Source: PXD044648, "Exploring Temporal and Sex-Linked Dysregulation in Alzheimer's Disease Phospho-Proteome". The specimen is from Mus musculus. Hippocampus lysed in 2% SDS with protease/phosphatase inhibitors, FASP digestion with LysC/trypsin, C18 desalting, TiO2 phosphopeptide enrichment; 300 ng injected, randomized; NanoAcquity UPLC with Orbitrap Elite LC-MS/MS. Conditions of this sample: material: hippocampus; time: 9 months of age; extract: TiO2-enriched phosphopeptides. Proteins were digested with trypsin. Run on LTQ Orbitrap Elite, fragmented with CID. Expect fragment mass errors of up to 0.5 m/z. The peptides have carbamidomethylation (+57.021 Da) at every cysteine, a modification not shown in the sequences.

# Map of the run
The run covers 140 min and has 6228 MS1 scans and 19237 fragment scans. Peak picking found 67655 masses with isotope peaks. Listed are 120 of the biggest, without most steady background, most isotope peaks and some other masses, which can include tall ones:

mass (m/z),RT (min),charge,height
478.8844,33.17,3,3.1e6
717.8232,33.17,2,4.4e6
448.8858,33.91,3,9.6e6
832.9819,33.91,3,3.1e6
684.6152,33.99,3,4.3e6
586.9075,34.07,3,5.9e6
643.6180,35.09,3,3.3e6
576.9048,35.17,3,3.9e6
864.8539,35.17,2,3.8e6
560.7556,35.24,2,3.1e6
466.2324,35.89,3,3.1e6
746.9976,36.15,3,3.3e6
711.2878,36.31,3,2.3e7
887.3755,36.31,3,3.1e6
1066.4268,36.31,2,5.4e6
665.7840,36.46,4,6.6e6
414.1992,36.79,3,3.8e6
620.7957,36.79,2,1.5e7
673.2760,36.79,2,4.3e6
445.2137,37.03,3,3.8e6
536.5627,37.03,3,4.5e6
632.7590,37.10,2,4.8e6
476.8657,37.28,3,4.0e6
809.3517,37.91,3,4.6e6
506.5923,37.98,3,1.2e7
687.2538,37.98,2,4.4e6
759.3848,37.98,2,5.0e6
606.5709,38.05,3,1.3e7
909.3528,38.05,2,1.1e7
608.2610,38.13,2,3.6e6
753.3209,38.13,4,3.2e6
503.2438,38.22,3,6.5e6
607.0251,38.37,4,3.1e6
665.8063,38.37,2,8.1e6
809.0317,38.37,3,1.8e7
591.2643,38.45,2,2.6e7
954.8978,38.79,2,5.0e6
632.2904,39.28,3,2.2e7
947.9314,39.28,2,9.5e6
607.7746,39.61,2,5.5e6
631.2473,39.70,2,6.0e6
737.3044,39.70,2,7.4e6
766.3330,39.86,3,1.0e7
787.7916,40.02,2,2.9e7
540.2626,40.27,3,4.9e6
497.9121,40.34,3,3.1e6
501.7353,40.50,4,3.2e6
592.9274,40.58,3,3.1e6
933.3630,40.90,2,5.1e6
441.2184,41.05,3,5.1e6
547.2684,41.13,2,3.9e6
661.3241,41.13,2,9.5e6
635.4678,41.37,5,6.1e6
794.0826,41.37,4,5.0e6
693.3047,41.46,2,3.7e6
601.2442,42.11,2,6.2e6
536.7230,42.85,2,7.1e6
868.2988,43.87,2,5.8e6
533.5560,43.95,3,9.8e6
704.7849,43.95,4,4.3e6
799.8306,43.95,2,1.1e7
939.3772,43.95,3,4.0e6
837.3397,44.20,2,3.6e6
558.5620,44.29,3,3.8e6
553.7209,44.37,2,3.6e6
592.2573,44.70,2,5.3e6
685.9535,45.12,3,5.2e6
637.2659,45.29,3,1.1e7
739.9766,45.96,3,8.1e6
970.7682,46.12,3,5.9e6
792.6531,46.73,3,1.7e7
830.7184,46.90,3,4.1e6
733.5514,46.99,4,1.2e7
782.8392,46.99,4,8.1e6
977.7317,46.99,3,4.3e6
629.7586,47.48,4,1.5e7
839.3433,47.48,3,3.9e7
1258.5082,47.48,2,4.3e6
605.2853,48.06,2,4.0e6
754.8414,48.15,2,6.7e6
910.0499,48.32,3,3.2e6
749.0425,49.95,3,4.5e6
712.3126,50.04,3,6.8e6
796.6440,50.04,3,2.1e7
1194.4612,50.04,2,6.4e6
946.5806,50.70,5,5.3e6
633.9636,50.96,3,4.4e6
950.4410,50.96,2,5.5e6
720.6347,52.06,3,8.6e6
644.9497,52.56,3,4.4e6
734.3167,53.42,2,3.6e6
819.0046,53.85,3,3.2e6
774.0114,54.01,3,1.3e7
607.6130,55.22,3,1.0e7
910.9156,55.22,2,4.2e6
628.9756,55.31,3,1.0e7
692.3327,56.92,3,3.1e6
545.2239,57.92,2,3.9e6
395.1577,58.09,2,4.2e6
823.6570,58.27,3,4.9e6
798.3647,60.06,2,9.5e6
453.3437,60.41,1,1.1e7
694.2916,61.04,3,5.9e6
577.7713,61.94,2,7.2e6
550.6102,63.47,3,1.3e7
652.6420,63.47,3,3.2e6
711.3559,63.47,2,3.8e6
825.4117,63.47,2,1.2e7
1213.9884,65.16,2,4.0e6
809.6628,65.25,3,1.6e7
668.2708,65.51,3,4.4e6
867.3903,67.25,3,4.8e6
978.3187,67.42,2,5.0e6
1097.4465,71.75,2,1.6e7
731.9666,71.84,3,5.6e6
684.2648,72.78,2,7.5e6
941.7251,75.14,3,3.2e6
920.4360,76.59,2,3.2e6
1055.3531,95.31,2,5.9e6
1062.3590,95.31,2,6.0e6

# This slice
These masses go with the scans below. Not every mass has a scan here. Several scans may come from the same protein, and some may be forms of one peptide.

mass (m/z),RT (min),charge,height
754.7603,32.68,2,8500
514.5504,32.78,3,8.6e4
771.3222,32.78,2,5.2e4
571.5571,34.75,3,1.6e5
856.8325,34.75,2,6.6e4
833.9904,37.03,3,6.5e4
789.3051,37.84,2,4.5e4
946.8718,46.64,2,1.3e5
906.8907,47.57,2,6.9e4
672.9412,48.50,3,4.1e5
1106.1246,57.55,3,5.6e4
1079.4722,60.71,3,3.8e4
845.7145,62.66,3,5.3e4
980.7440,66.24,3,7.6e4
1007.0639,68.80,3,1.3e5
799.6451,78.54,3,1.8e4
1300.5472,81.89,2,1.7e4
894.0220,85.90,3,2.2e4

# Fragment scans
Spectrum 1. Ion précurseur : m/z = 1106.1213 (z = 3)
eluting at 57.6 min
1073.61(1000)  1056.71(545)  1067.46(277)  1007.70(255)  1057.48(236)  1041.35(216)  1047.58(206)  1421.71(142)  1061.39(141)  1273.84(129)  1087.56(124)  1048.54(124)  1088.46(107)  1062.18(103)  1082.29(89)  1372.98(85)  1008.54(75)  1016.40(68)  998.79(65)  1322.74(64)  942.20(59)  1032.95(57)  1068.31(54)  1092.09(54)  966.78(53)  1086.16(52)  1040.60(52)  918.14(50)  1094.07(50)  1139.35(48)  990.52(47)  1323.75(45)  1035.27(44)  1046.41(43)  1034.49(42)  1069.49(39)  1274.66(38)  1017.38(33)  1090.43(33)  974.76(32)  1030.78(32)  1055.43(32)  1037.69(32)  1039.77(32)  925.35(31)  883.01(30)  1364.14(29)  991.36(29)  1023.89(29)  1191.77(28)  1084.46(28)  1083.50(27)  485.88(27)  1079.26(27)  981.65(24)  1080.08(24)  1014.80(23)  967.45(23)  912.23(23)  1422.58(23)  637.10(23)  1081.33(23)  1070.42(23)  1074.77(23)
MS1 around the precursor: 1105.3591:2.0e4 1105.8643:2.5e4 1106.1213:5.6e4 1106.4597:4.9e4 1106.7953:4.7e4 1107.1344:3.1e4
Peptide call: GDGGSTPTPGDSLQNPDTAS(ph)EALSEPES(ph)QRR
Confidence in the match: less likely, 35%
Other contenders: GDGGSTPTPGDSLQNPDTAS(ph)EALS(ph)EPESQRR (less likely, 30%); GDGGSTPTPGDSLQNPDT(ph)ASEALSEPES(ph)QRR (less likely, 5%); GDGGSTPTPGDSLQNPDTASEALS(ph)EPES(ph)QRR (less likely, 5%); none of these (less likely, 25%)
The site of the modification is ambiguous.
Protein: Mitoguardin 2 (Miga2, Q8BK03), if the peptide is right
Assignments (top candidate): 1322.74: y23^2 | 1421.71: y25^2 | 1032.95: b21^2 | 485.88: y8-H3PO4^2 | 1087.56: y30^3 or y18^2 | 1273.84: y23-H3PO4^2 or y22^2 | 1372.98: y24^2 or y25-H3PO4^2 | 1073.61: p-H3PO4^3

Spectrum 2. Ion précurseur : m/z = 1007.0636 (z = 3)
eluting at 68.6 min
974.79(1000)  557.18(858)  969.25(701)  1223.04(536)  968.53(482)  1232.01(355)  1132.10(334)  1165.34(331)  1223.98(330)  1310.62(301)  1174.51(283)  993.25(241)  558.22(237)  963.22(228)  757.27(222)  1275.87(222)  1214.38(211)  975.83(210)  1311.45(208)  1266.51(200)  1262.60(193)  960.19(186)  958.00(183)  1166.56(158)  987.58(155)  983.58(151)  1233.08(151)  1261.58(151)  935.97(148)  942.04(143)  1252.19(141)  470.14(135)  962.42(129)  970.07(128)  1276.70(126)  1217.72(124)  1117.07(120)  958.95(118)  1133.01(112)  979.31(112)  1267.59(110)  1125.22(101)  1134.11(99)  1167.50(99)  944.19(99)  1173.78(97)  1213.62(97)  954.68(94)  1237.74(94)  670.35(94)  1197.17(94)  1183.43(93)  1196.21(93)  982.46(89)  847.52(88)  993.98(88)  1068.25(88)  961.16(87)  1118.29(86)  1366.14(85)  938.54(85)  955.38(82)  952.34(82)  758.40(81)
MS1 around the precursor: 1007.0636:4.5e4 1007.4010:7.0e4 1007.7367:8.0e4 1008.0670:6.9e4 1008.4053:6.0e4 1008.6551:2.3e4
Peptide call: DHFPIEEAEEEDTS(ph)S(ph)QEESISPTPR
Confidence in the match: less likely, 25%
Other contenders: DHFPIEEAEEEDT(ph)SS(ph)QEESISPTPR (less likely, 20%); DHFPIEEAEEEDT(ph)S(ph)SQEESISPTPR (less likely, 20%); DHFPIEEAEEEDTSS(ph)QEES(ph)ISPTPR (less likely, 5%); none of these (less likely, 30%)
The site of the modification is ambiguous.
Protein: Protein TANC1 (Tanc1, Q0VGY8), if the peptide is right
Assignments (top candidate): 470.14: y4 | 557.18: y5 | 670.35: y6 | 757.27: y7 | 847.52: y14^2 | 1068.25: b9 | 1132.10: b18^2 | 1232.01: b20^2 | 1223.04: b20-H2O^2 | 1310.62: y22^2 or y11 | 974.79: p-H3PO4^3 | 558.22: y5 M+1 | 758.40: y7 M+1

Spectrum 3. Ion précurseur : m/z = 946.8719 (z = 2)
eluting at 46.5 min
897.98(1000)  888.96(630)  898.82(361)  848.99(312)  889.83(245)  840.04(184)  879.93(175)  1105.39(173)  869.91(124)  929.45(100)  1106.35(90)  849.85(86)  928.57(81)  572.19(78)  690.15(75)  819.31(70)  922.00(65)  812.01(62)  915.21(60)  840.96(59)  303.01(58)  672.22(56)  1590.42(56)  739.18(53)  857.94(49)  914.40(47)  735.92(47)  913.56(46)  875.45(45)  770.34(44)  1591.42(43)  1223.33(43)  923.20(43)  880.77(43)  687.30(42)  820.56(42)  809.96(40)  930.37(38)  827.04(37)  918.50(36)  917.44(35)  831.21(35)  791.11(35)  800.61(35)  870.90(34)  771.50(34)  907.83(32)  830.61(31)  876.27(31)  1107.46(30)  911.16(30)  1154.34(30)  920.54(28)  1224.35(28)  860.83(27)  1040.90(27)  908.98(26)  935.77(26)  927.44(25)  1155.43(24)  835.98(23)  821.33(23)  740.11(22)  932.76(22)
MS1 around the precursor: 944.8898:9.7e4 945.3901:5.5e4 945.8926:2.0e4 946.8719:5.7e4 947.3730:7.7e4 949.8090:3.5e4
Peptide call: GPTS(ph)PST(ph)PRIS(ph)PGDQR
Confidence in the match: more likely than not, 80%
Other contenders: GPTS(ph)PS(ph)TPRIS(ph)PGDQR (less likely, 15%)
The site of the modification is ambiguous.
Protein: Neural proliferation differentiation and control protein 1 (Npdc1, Q64322)
Assignments (top candidate): 303.01: y2 | 572.19: y5 | 739.18: y6 | 1105.39: y9 | 819.31: y13^2 | 869.91: y14^2 | 1154.34: b10 | 1590.42: b14 | 690.15: b7-H3PO4 | 1223.33: b11-H3PO4 | 897.98: p-H3PO4^2 | 740.11: y6 M+1 | 1106.35: y9 M+1 | 1155.43: b10 M+1 | 1224.35: b11-H3PO4 M+1 | 1591.42: b14 M+1

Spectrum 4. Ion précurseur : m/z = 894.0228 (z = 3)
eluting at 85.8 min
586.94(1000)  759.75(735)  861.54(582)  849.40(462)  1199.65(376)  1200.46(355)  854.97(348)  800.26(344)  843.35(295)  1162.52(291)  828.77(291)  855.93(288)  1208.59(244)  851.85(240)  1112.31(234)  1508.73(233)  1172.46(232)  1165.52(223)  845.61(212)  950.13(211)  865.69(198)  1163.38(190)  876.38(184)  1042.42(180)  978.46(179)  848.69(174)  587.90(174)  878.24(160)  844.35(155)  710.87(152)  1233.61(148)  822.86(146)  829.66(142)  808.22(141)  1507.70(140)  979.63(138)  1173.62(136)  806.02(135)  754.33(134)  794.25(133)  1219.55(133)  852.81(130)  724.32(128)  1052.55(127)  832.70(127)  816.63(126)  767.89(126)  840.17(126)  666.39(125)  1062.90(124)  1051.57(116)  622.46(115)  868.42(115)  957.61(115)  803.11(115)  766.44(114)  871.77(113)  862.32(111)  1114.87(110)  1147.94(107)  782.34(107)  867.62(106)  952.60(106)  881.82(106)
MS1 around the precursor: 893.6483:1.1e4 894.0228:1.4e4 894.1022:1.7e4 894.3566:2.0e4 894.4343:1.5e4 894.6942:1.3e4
Peptide call: EKEPAEGNES(ph)S(ph)EAPSPVNAMNSFV
Confidence in the match: highly likely, 90%
Protein: Neuronal cell adhesion molecule (Nrcam, Q810U4)
Assignments: 782.34: y7 | 978.46: y9 | 1162.52: y11 | 1233.61: y12 | 759.75: b13^2 | 808.22: b14^2 | 950.13: b17^2 | 1042.42: b19^2 | 1208.59: b22^2 | 710.87: b13-H3PO4^2 | 803.11: b15-H3PO4^2 | 1199.65: b22-H2O^2 | 724.32: b12^2 or b7-NH3 | 861.54: p-H3PO4^3 | 979.63: y9 M+1 | 1163.38: y11 M+1

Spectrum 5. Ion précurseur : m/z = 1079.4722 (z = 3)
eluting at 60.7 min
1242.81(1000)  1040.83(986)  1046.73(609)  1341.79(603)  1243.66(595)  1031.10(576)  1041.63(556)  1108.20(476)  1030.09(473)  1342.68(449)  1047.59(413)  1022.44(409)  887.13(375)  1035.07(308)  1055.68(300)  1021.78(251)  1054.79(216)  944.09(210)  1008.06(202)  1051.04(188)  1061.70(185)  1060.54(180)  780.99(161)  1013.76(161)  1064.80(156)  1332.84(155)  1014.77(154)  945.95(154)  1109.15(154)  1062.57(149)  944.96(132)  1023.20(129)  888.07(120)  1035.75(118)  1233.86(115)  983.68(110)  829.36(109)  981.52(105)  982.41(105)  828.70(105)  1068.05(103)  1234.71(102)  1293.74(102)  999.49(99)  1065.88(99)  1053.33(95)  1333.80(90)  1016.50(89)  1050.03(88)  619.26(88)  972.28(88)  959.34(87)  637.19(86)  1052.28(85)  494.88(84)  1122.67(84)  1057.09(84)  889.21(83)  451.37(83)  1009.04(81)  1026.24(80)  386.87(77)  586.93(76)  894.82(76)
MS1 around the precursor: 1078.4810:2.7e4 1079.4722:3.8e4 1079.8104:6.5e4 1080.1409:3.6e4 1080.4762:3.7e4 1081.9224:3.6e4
Peptide call: GDGGST(ph)PTPGDSLQNPDTASEALSEPESQRR
Confidence in the match: about even, 50%
Other contenders: GDGGS(ph)TPTPGDSLQNPDTASEALSEPESQRR (less likely, 25%); GDGGSTPT(ph)PGDSLQNPDTASEALSEPESQRR (less likely, 10%)
The site of the modification is ambiguous.
Protein: Mitoguardin 2 (Miga2, Q8BK03)
Assignments (top candidate): 386.87: y6^2 | 451.37: y7^2 | 494.88: y8^2 | 586.93: y10^2 | 887.13: y16^2 | 944.09: y17^2 | 1008.06: y18^2 | 1064.80: y19^2 | 1108.20: y20^2 | 1242.81: y23^2 | 1341.79: y25^2 | 894.82: y25^3 | 959.34: b20-H2O^2 | 1022.44: b11 or y29^3 | 1046.73: p-H3PO4^3

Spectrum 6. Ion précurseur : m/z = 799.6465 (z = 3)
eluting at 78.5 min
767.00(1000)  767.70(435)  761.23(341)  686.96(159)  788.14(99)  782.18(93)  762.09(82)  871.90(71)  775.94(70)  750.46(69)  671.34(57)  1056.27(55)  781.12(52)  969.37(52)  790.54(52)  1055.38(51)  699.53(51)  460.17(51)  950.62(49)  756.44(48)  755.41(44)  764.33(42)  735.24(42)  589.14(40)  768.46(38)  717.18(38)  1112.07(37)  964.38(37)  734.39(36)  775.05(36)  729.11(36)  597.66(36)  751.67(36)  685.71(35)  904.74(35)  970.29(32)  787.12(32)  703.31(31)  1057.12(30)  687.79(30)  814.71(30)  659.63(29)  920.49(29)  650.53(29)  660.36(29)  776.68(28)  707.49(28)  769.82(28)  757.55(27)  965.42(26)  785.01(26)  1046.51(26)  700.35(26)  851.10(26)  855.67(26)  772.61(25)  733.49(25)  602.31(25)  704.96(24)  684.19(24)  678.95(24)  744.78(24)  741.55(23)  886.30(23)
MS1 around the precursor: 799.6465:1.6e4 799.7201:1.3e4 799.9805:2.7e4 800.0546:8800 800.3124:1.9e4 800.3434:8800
Peptide call: DSDRDDFLDDFGS(ph)ENEGDLR
Confidence in the match: almost certain, 99%
Protein: PDZ domain-containing protein 4 (Pdzd4, Q9QY39)
Assignments: 460.17: y4 | 703.31: y6 | 1056.27: y9 | 761.23: y19^3 | 964.38: b8 | 686.96: b6-NH3 | 734.39: b13-H3PO4^2 | 920.49: b16-H3PO4^2 | 767.00: p-H3PO4^3 | 687.79: b6-NH3 M+1 | 965.42: b8 M+1 | 1057.12: y9 M+1

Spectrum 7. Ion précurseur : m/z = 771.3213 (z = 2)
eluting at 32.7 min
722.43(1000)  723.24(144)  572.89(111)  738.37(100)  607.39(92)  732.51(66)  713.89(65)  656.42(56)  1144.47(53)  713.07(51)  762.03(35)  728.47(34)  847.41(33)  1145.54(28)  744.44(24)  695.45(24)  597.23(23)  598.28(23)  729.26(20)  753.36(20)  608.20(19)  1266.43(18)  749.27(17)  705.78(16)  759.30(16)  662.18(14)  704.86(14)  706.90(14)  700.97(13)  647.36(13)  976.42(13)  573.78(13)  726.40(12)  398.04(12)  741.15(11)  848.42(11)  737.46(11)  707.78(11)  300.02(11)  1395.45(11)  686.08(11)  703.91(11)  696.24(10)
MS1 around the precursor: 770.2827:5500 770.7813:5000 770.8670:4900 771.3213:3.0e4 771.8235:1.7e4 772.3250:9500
Peptide call: TES(ph)PAEGKEQEEK
Confidence in the match: almost certain, 99%
Protein: Matrin-3 (Matr3, Q8K310)
Assignments: 847.41: y7 | 1144.47: y10 | 572.89: y10^2 | 656.42: y11^2 | 695.45: b6 | 607.39: y11-H3PO4^2 | 300.02: b3-H3PO4 | 597.23: b6-H3PO4 | 722.43: p-H3PO4^2 | 848.42: y7 M+1 | 1145.54: y10 M+1

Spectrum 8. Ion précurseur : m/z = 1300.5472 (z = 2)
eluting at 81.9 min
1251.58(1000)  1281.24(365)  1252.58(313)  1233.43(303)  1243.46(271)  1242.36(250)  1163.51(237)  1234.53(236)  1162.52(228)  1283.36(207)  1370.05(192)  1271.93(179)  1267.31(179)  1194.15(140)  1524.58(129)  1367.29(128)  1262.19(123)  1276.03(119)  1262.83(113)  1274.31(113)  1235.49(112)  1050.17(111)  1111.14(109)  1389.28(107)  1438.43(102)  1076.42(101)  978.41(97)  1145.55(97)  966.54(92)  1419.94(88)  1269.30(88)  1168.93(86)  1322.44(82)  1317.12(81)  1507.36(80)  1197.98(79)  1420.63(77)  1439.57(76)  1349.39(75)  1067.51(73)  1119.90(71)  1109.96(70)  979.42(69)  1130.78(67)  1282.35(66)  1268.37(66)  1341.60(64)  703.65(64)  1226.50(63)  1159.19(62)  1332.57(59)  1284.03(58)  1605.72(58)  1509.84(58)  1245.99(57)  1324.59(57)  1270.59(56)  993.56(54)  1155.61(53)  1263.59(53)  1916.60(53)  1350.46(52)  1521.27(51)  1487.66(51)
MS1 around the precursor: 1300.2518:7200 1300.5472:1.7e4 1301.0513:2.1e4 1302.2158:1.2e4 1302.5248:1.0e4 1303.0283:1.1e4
Against scan 4, this peptide measures about 79.97 Da lighter. The peaks in common include scan 4's y9, y11 and y12.
Peptide call: EKEPAEGNES(ph)SEAPSPVNAMNSFV
Confidence in the match: more likely than not, 75%
Other contenders: EKEPAEGNESS(ph)EAPSPVNAMNSFV (less likely, 15%)
The site of the modification is ambiguous.
Protein: Neuronal cell adhesion molecule (Nrcam, Q810U4)
Assignments (top candidate): 978.41: y9 | 1162.52: y11 | 1233.43: y12 | 1916.60: y18 | 1367.29: b12 | 1438.43: b13 | 1145.55: y11-NH3 | 1269.30: b12-H3PO4 | 1349.39: b12-H2O | 1524.58: b15-H3PO4 | 1251.58: p-H3PO4^2 | 979.42: y9 M+1 | 1234.53: y12 M+1 | 1439.57: b13 M+1

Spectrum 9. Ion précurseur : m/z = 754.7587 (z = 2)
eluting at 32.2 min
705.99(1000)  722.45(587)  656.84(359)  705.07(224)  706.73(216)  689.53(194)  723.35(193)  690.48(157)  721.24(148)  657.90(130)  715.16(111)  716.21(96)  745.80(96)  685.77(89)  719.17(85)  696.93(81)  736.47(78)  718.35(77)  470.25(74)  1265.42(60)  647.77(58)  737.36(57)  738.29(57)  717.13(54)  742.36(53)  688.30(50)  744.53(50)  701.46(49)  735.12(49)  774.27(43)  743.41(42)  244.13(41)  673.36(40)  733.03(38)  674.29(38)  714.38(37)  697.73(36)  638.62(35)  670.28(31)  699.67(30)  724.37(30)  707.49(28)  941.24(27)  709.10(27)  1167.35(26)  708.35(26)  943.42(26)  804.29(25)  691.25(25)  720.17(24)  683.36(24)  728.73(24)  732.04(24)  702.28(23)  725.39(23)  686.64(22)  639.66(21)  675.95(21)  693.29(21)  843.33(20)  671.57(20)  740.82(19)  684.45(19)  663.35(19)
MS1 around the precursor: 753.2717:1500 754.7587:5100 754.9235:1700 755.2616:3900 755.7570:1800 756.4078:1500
Peptide call: GRSECDS(ph)S(ph)PEPK
Confidence in the match: about even, 50%
Other contenders: none of these (about even, 50%)
Protein: Serine/arginine repetitive matrix protein 2 (Srrm2, Q8BTI8), if the peptide is right
Assignments: 244.13: y2 | 470.25: y4 | 804.29: y6 | 705.07: b6 | 1265.42: b10 | 688.30: b6-NH3 | 774.27: b7-H3PO4 | 941.24: b8-H3PO4 | 1167.35: b10-H3PO4 | 705.99: p-H3PO4^2 | 745.80: p-H2O^2

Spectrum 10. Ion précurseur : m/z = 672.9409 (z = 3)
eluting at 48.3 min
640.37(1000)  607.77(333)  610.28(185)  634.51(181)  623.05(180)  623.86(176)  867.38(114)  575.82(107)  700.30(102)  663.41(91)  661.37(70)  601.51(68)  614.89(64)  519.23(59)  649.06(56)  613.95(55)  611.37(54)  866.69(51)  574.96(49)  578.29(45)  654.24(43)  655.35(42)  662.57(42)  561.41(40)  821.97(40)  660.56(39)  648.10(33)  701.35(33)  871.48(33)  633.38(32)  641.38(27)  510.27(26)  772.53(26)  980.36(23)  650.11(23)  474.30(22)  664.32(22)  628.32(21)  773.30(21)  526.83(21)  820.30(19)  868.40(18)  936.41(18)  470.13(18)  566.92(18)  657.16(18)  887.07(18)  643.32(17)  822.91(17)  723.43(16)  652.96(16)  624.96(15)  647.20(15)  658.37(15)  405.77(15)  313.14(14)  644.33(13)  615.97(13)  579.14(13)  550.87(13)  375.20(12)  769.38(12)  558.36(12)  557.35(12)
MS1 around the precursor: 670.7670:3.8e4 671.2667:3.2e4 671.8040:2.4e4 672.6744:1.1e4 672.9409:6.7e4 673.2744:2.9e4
Peptide call: SS(ph)RRSSS(ph)ELS(ph)PEVVEK
Confidence in the match: less likely, 30%
Other contenders: S(ph)SRRSSS(ph)ELS(ph)PEVVEK (less likely, 20%); SSRRS(ph)SS(ph)ELS(ph)PEVVEK (less likely, 15%); SSRRSS(ph)S(ph)ELS(ph)PEVVEK (less likely, 10%); none of these (less likely, 25%)
The site of the modification is ambiguous.
Protein: Serine/arginine repetitive matrix protein 2 (Srrm2, Q8BTI8), if the peptide is right
Assignments (top candidate): 474.30: y4 | 700.30: y6 | 867.38: y7 | 980.36: y8 | 654.24: b5 | 519.23: b8^2 | 575.82: b9^2 | 821.97: b13^2 | 871.48: b14^2 | 633.38: y11-H3PO4^2 | 526.83: b9-H3PO4^2 | 610.28: b10-H3PO4^2 | 640.37: p-H3PO4^3 | 701.35: y6 M+1 | 868.40: y7 M+1

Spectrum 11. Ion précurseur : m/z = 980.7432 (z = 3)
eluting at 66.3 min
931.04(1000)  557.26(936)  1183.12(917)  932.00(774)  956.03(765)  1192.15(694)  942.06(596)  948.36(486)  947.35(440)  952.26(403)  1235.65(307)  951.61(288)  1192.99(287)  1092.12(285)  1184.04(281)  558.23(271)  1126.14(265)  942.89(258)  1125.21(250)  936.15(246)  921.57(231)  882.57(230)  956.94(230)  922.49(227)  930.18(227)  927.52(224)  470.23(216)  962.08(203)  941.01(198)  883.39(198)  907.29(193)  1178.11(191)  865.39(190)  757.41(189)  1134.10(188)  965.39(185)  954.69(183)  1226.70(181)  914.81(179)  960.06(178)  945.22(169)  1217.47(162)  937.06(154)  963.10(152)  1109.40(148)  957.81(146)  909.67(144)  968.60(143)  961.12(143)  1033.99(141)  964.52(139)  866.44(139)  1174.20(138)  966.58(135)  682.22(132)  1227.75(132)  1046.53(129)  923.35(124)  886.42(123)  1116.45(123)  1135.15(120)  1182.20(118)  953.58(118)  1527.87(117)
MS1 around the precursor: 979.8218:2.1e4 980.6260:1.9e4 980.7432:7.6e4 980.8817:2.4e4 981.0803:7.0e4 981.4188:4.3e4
Peptide call: DHFPIEEAEEEDTSS(ph)QEESISPTPR picked at isotope +1
Confidence in the match: less likely, 35%
Other contenders: DHFPIEEAEEEDTS(ph)SQEESISPTPR picked at isotope +1 (less likely, 30%); DHFPIEEAEEEDT(ph)SSQEESISPTPR picked at isotope +1 (less likely, 20%)
The site of the modification is ambiguous.
Protein: Protein TANC1 (Tanc1, Q0VGY8)
Assignments (top candidate): 470.23: y4 | 557.26: y5 | 757.41: y7 | 886.42: y8 | 942.06: y24^3 | 1192.15: b20^2 | 1235.65: b21^2 | 952.26: y17-H3PO4^2 | 1116.45: y20-H3PO4^2 | 1183.12: b20-H2O^2 | 1226.70: b21-H2O^2 | 1092.12: b18^2 or y19-H2O^2 | 947.35: p-H3PO4^3 | 558.23: y5 M+1

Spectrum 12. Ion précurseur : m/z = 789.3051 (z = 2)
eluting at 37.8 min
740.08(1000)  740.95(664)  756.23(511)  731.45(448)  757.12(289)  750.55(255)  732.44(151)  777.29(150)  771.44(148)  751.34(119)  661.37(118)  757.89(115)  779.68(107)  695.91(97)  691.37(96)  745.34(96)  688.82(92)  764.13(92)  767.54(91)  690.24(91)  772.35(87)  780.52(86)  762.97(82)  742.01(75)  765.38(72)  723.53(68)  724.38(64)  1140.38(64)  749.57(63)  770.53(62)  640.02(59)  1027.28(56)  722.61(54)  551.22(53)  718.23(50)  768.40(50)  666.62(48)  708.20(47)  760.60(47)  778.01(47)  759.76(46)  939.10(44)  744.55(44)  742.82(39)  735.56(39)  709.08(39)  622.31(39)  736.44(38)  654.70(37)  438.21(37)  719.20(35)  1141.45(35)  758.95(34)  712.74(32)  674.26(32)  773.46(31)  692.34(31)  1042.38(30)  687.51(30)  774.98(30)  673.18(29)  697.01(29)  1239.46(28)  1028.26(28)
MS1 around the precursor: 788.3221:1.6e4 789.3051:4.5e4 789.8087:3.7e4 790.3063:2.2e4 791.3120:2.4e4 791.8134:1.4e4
Peptide call: SNHVLAQM(ox)DHGDS(ph)A
Confidence in the match: almost certain, 99%
Protein: RAS guanyl-releasing protein 1 (Rasgrp1, Q9Z1S3)
Assignments: 1027.28: y9 | 1140.38: y10 | 1239.46: y11 | 688.82: y12^2 | 438.21: b4 | 551.22: b5 | 622.31: b6 | 750.55: b7 | 661.37: b12^2 | 1042.38: y10-H3PO4 | 695.91: b13-H3PO4^2 | 740.08: p-H3PO4^2 | 1028.26: y9 M+1

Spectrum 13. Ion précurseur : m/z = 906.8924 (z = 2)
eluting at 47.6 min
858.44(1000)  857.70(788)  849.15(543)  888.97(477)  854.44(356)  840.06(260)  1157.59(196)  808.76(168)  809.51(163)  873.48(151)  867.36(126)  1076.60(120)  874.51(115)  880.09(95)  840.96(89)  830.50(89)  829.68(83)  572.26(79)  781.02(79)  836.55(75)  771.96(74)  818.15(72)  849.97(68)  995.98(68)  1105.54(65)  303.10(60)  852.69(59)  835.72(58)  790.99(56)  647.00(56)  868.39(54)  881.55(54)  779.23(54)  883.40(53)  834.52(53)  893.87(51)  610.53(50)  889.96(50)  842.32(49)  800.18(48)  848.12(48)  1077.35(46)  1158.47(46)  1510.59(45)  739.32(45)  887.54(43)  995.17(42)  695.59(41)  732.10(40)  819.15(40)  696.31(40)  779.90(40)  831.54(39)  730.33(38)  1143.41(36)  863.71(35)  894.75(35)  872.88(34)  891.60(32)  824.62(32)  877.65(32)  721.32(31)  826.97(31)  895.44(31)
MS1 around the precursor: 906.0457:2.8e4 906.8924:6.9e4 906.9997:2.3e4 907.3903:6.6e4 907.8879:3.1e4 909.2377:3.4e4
Peptide call: GPTS(ph)PSTPRIS(ph)PGDQR
Confidence in the match: highly likely, 90%
Protein: Neural proliferation differentiation and control protein 1 (Npdc1, Q64322)
Assignments: 303.10: y2 | 572.26: y5 | 739.32: y6 | 1105.54: y9 | 1510.59: b14 | 721.32: y6-H2O | 730.33: y13-H3PO4^2 | 781.02: y14-H3PO4^2 | 610.53: b7-H3PO4 | 1143.41: b11-H3PO4 | 829.68: y15-H3PO4^2 or y14^2 | 857.70: p-H3PO4^2

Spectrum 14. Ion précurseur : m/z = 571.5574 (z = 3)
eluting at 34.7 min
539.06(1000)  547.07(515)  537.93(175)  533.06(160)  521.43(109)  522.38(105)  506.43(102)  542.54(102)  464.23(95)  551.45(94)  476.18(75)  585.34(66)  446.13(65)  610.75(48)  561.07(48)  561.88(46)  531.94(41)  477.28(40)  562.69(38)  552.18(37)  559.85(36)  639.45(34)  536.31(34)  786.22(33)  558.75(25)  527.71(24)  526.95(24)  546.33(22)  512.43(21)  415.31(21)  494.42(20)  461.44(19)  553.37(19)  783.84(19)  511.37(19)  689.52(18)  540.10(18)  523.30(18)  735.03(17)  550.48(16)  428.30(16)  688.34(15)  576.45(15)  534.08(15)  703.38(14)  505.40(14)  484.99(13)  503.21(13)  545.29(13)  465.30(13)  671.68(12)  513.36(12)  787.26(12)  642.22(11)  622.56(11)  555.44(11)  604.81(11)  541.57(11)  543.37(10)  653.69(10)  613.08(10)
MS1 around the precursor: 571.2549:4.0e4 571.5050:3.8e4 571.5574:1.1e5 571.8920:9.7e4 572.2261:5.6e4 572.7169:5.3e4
Peptide call: RSYS(ph)PDGKES(ph)PSDK
Confidence in the match: highly likely, 90%
Protein: Matrin-3 (Matr3, Q8K310)
Assignments: 446.13: y4 | 464.23: y8^2 | 786.22: b6 | 415.31: y8-H3PO4^2 | 476.18: b4-H3PO4 | 585.34: b10-H3PO4^2 | 521.43: y10-H3PO4^2 or y9^2 | 539.06: p-H3PO4^3 | 787.26: b6 M+1

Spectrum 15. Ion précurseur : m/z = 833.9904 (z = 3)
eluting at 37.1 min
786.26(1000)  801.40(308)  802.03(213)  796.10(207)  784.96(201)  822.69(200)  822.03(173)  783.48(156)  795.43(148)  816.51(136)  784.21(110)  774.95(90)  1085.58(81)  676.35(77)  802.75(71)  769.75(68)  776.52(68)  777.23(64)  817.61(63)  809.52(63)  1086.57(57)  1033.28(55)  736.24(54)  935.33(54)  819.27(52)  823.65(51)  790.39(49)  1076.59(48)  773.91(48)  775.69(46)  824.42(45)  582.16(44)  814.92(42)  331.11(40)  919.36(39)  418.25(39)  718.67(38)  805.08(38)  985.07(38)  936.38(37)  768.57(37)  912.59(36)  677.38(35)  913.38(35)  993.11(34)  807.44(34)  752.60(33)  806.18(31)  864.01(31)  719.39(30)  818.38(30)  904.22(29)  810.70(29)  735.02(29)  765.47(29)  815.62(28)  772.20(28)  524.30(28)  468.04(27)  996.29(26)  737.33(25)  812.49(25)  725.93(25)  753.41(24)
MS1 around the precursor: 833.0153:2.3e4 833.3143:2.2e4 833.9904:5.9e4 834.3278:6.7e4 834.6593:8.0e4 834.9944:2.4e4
Peptide call: HTPNTSDNEGS(ph)DTEVCGSNSPSK
Confidence in the match: more likely than not, 70%
Other contenders: HTPNTSDNEGSDT(ph)EVCGSNSPSK (less likely, 15%); none of these (less likely, 15%)
The site of the modification is ambiguous.
Protein: PDZ domain-containing protein 8 (Pdzd8, B9EJ80)
Assignments (top candidate): 331.11: y3 | 418.25: y4 | 676.35: y7 | 935.33: y9 | 996.29: b9 | 783.48: b14^2 | 1085.58: b20^2 | 784.21: b15-H3PO4^2 | 864.01: b16-H3PO4^2 | 993.11: b19-H3PO4^2 | 801.40: p-H3PO4^3 | 677.38: y7 M+1 | 936.38: y9 M+1

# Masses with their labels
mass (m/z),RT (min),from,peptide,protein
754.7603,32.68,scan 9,GRSECDS(ph)S(ph)PEPK (uncertain),"Srrm2, if the peptide is right"
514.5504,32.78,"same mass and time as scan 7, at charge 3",TES(ph)PAEGKEQEEK,Matr3
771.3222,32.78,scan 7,TES(ph)PAEGKEQEEK,Matr3
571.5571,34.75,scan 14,RSYS(ph)PDGKES(ph)PSDK,Matr3
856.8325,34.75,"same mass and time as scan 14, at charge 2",RSYS(ph)PDGKES(ph)PSDK,Matr3
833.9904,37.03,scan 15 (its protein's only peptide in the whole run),HTPNTSDNEGS(ph)DTEVCGSNSPSK (site uncertain),Pdzd8 (rests on one peptide)
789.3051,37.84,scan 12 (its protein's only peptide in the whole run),SNHVLAQM(ox)DHGDS(ph)A,Rasgrp1 (rests on one peptide)
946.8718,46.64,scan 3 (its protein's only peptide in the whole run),GPTS(ph)PST(ph)PRIS(ph)PGDQR (site uncertain),Npdc1 (rests on one peptide)
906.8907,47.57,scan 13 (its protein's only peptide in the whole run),GPTS(ph)PSTPRIS(ph)PGDQR,Npdc1 (rests on one peptide)
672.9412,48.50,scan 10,SS(ph)RRSSS(ph)ELS(ph)PEVVEK (only a guess),"Srrm2, if the peptide is right"
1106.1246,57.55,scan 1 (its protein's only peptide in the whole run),GDGGSTPTPGDSLQNPDTAS(ph)EALSEPES(ph)QRR (only a guess),"Miga2, if the peptide is right (rests on one peptide)"
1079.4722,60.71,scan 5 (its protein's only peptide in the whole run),GDGGST(ph)PTPGDSLQNPDTASEALSEPESQRR (site uncertain),Miga2 (rests on one peptide)
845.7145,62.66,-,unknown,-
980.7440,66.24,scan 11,DHFPIEEAEEEDTSS(ph)QEESISPTPR picked at isotope +1 (site uncertain),Tanc1
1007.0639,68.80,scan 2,DHFPIEEAEEEDTS(ph)S(ph)QEESISPTPR (only a guess),"Tanc1, if the peptide is right"
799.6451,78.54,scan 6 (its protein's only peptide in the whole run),DSDRDDFLDDFGS(ph)ENEGDLR,Pdzd4 (rests on one peptide)
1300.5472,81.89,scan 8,EKEPAEGNES(ph)SEAPSPVNAMNSFV (site uncertain),Nrcam
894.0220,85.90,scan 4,EKEPAEGNES(ph)S(ph)EAPSPVNAMNSFV,Nrcam

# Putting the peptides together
- Scans 7 and 14: 2 peptides of Matrin-3 (Matr3, Q8K310). These scans cover residues 595-608 and 617-629 of its 846 residues.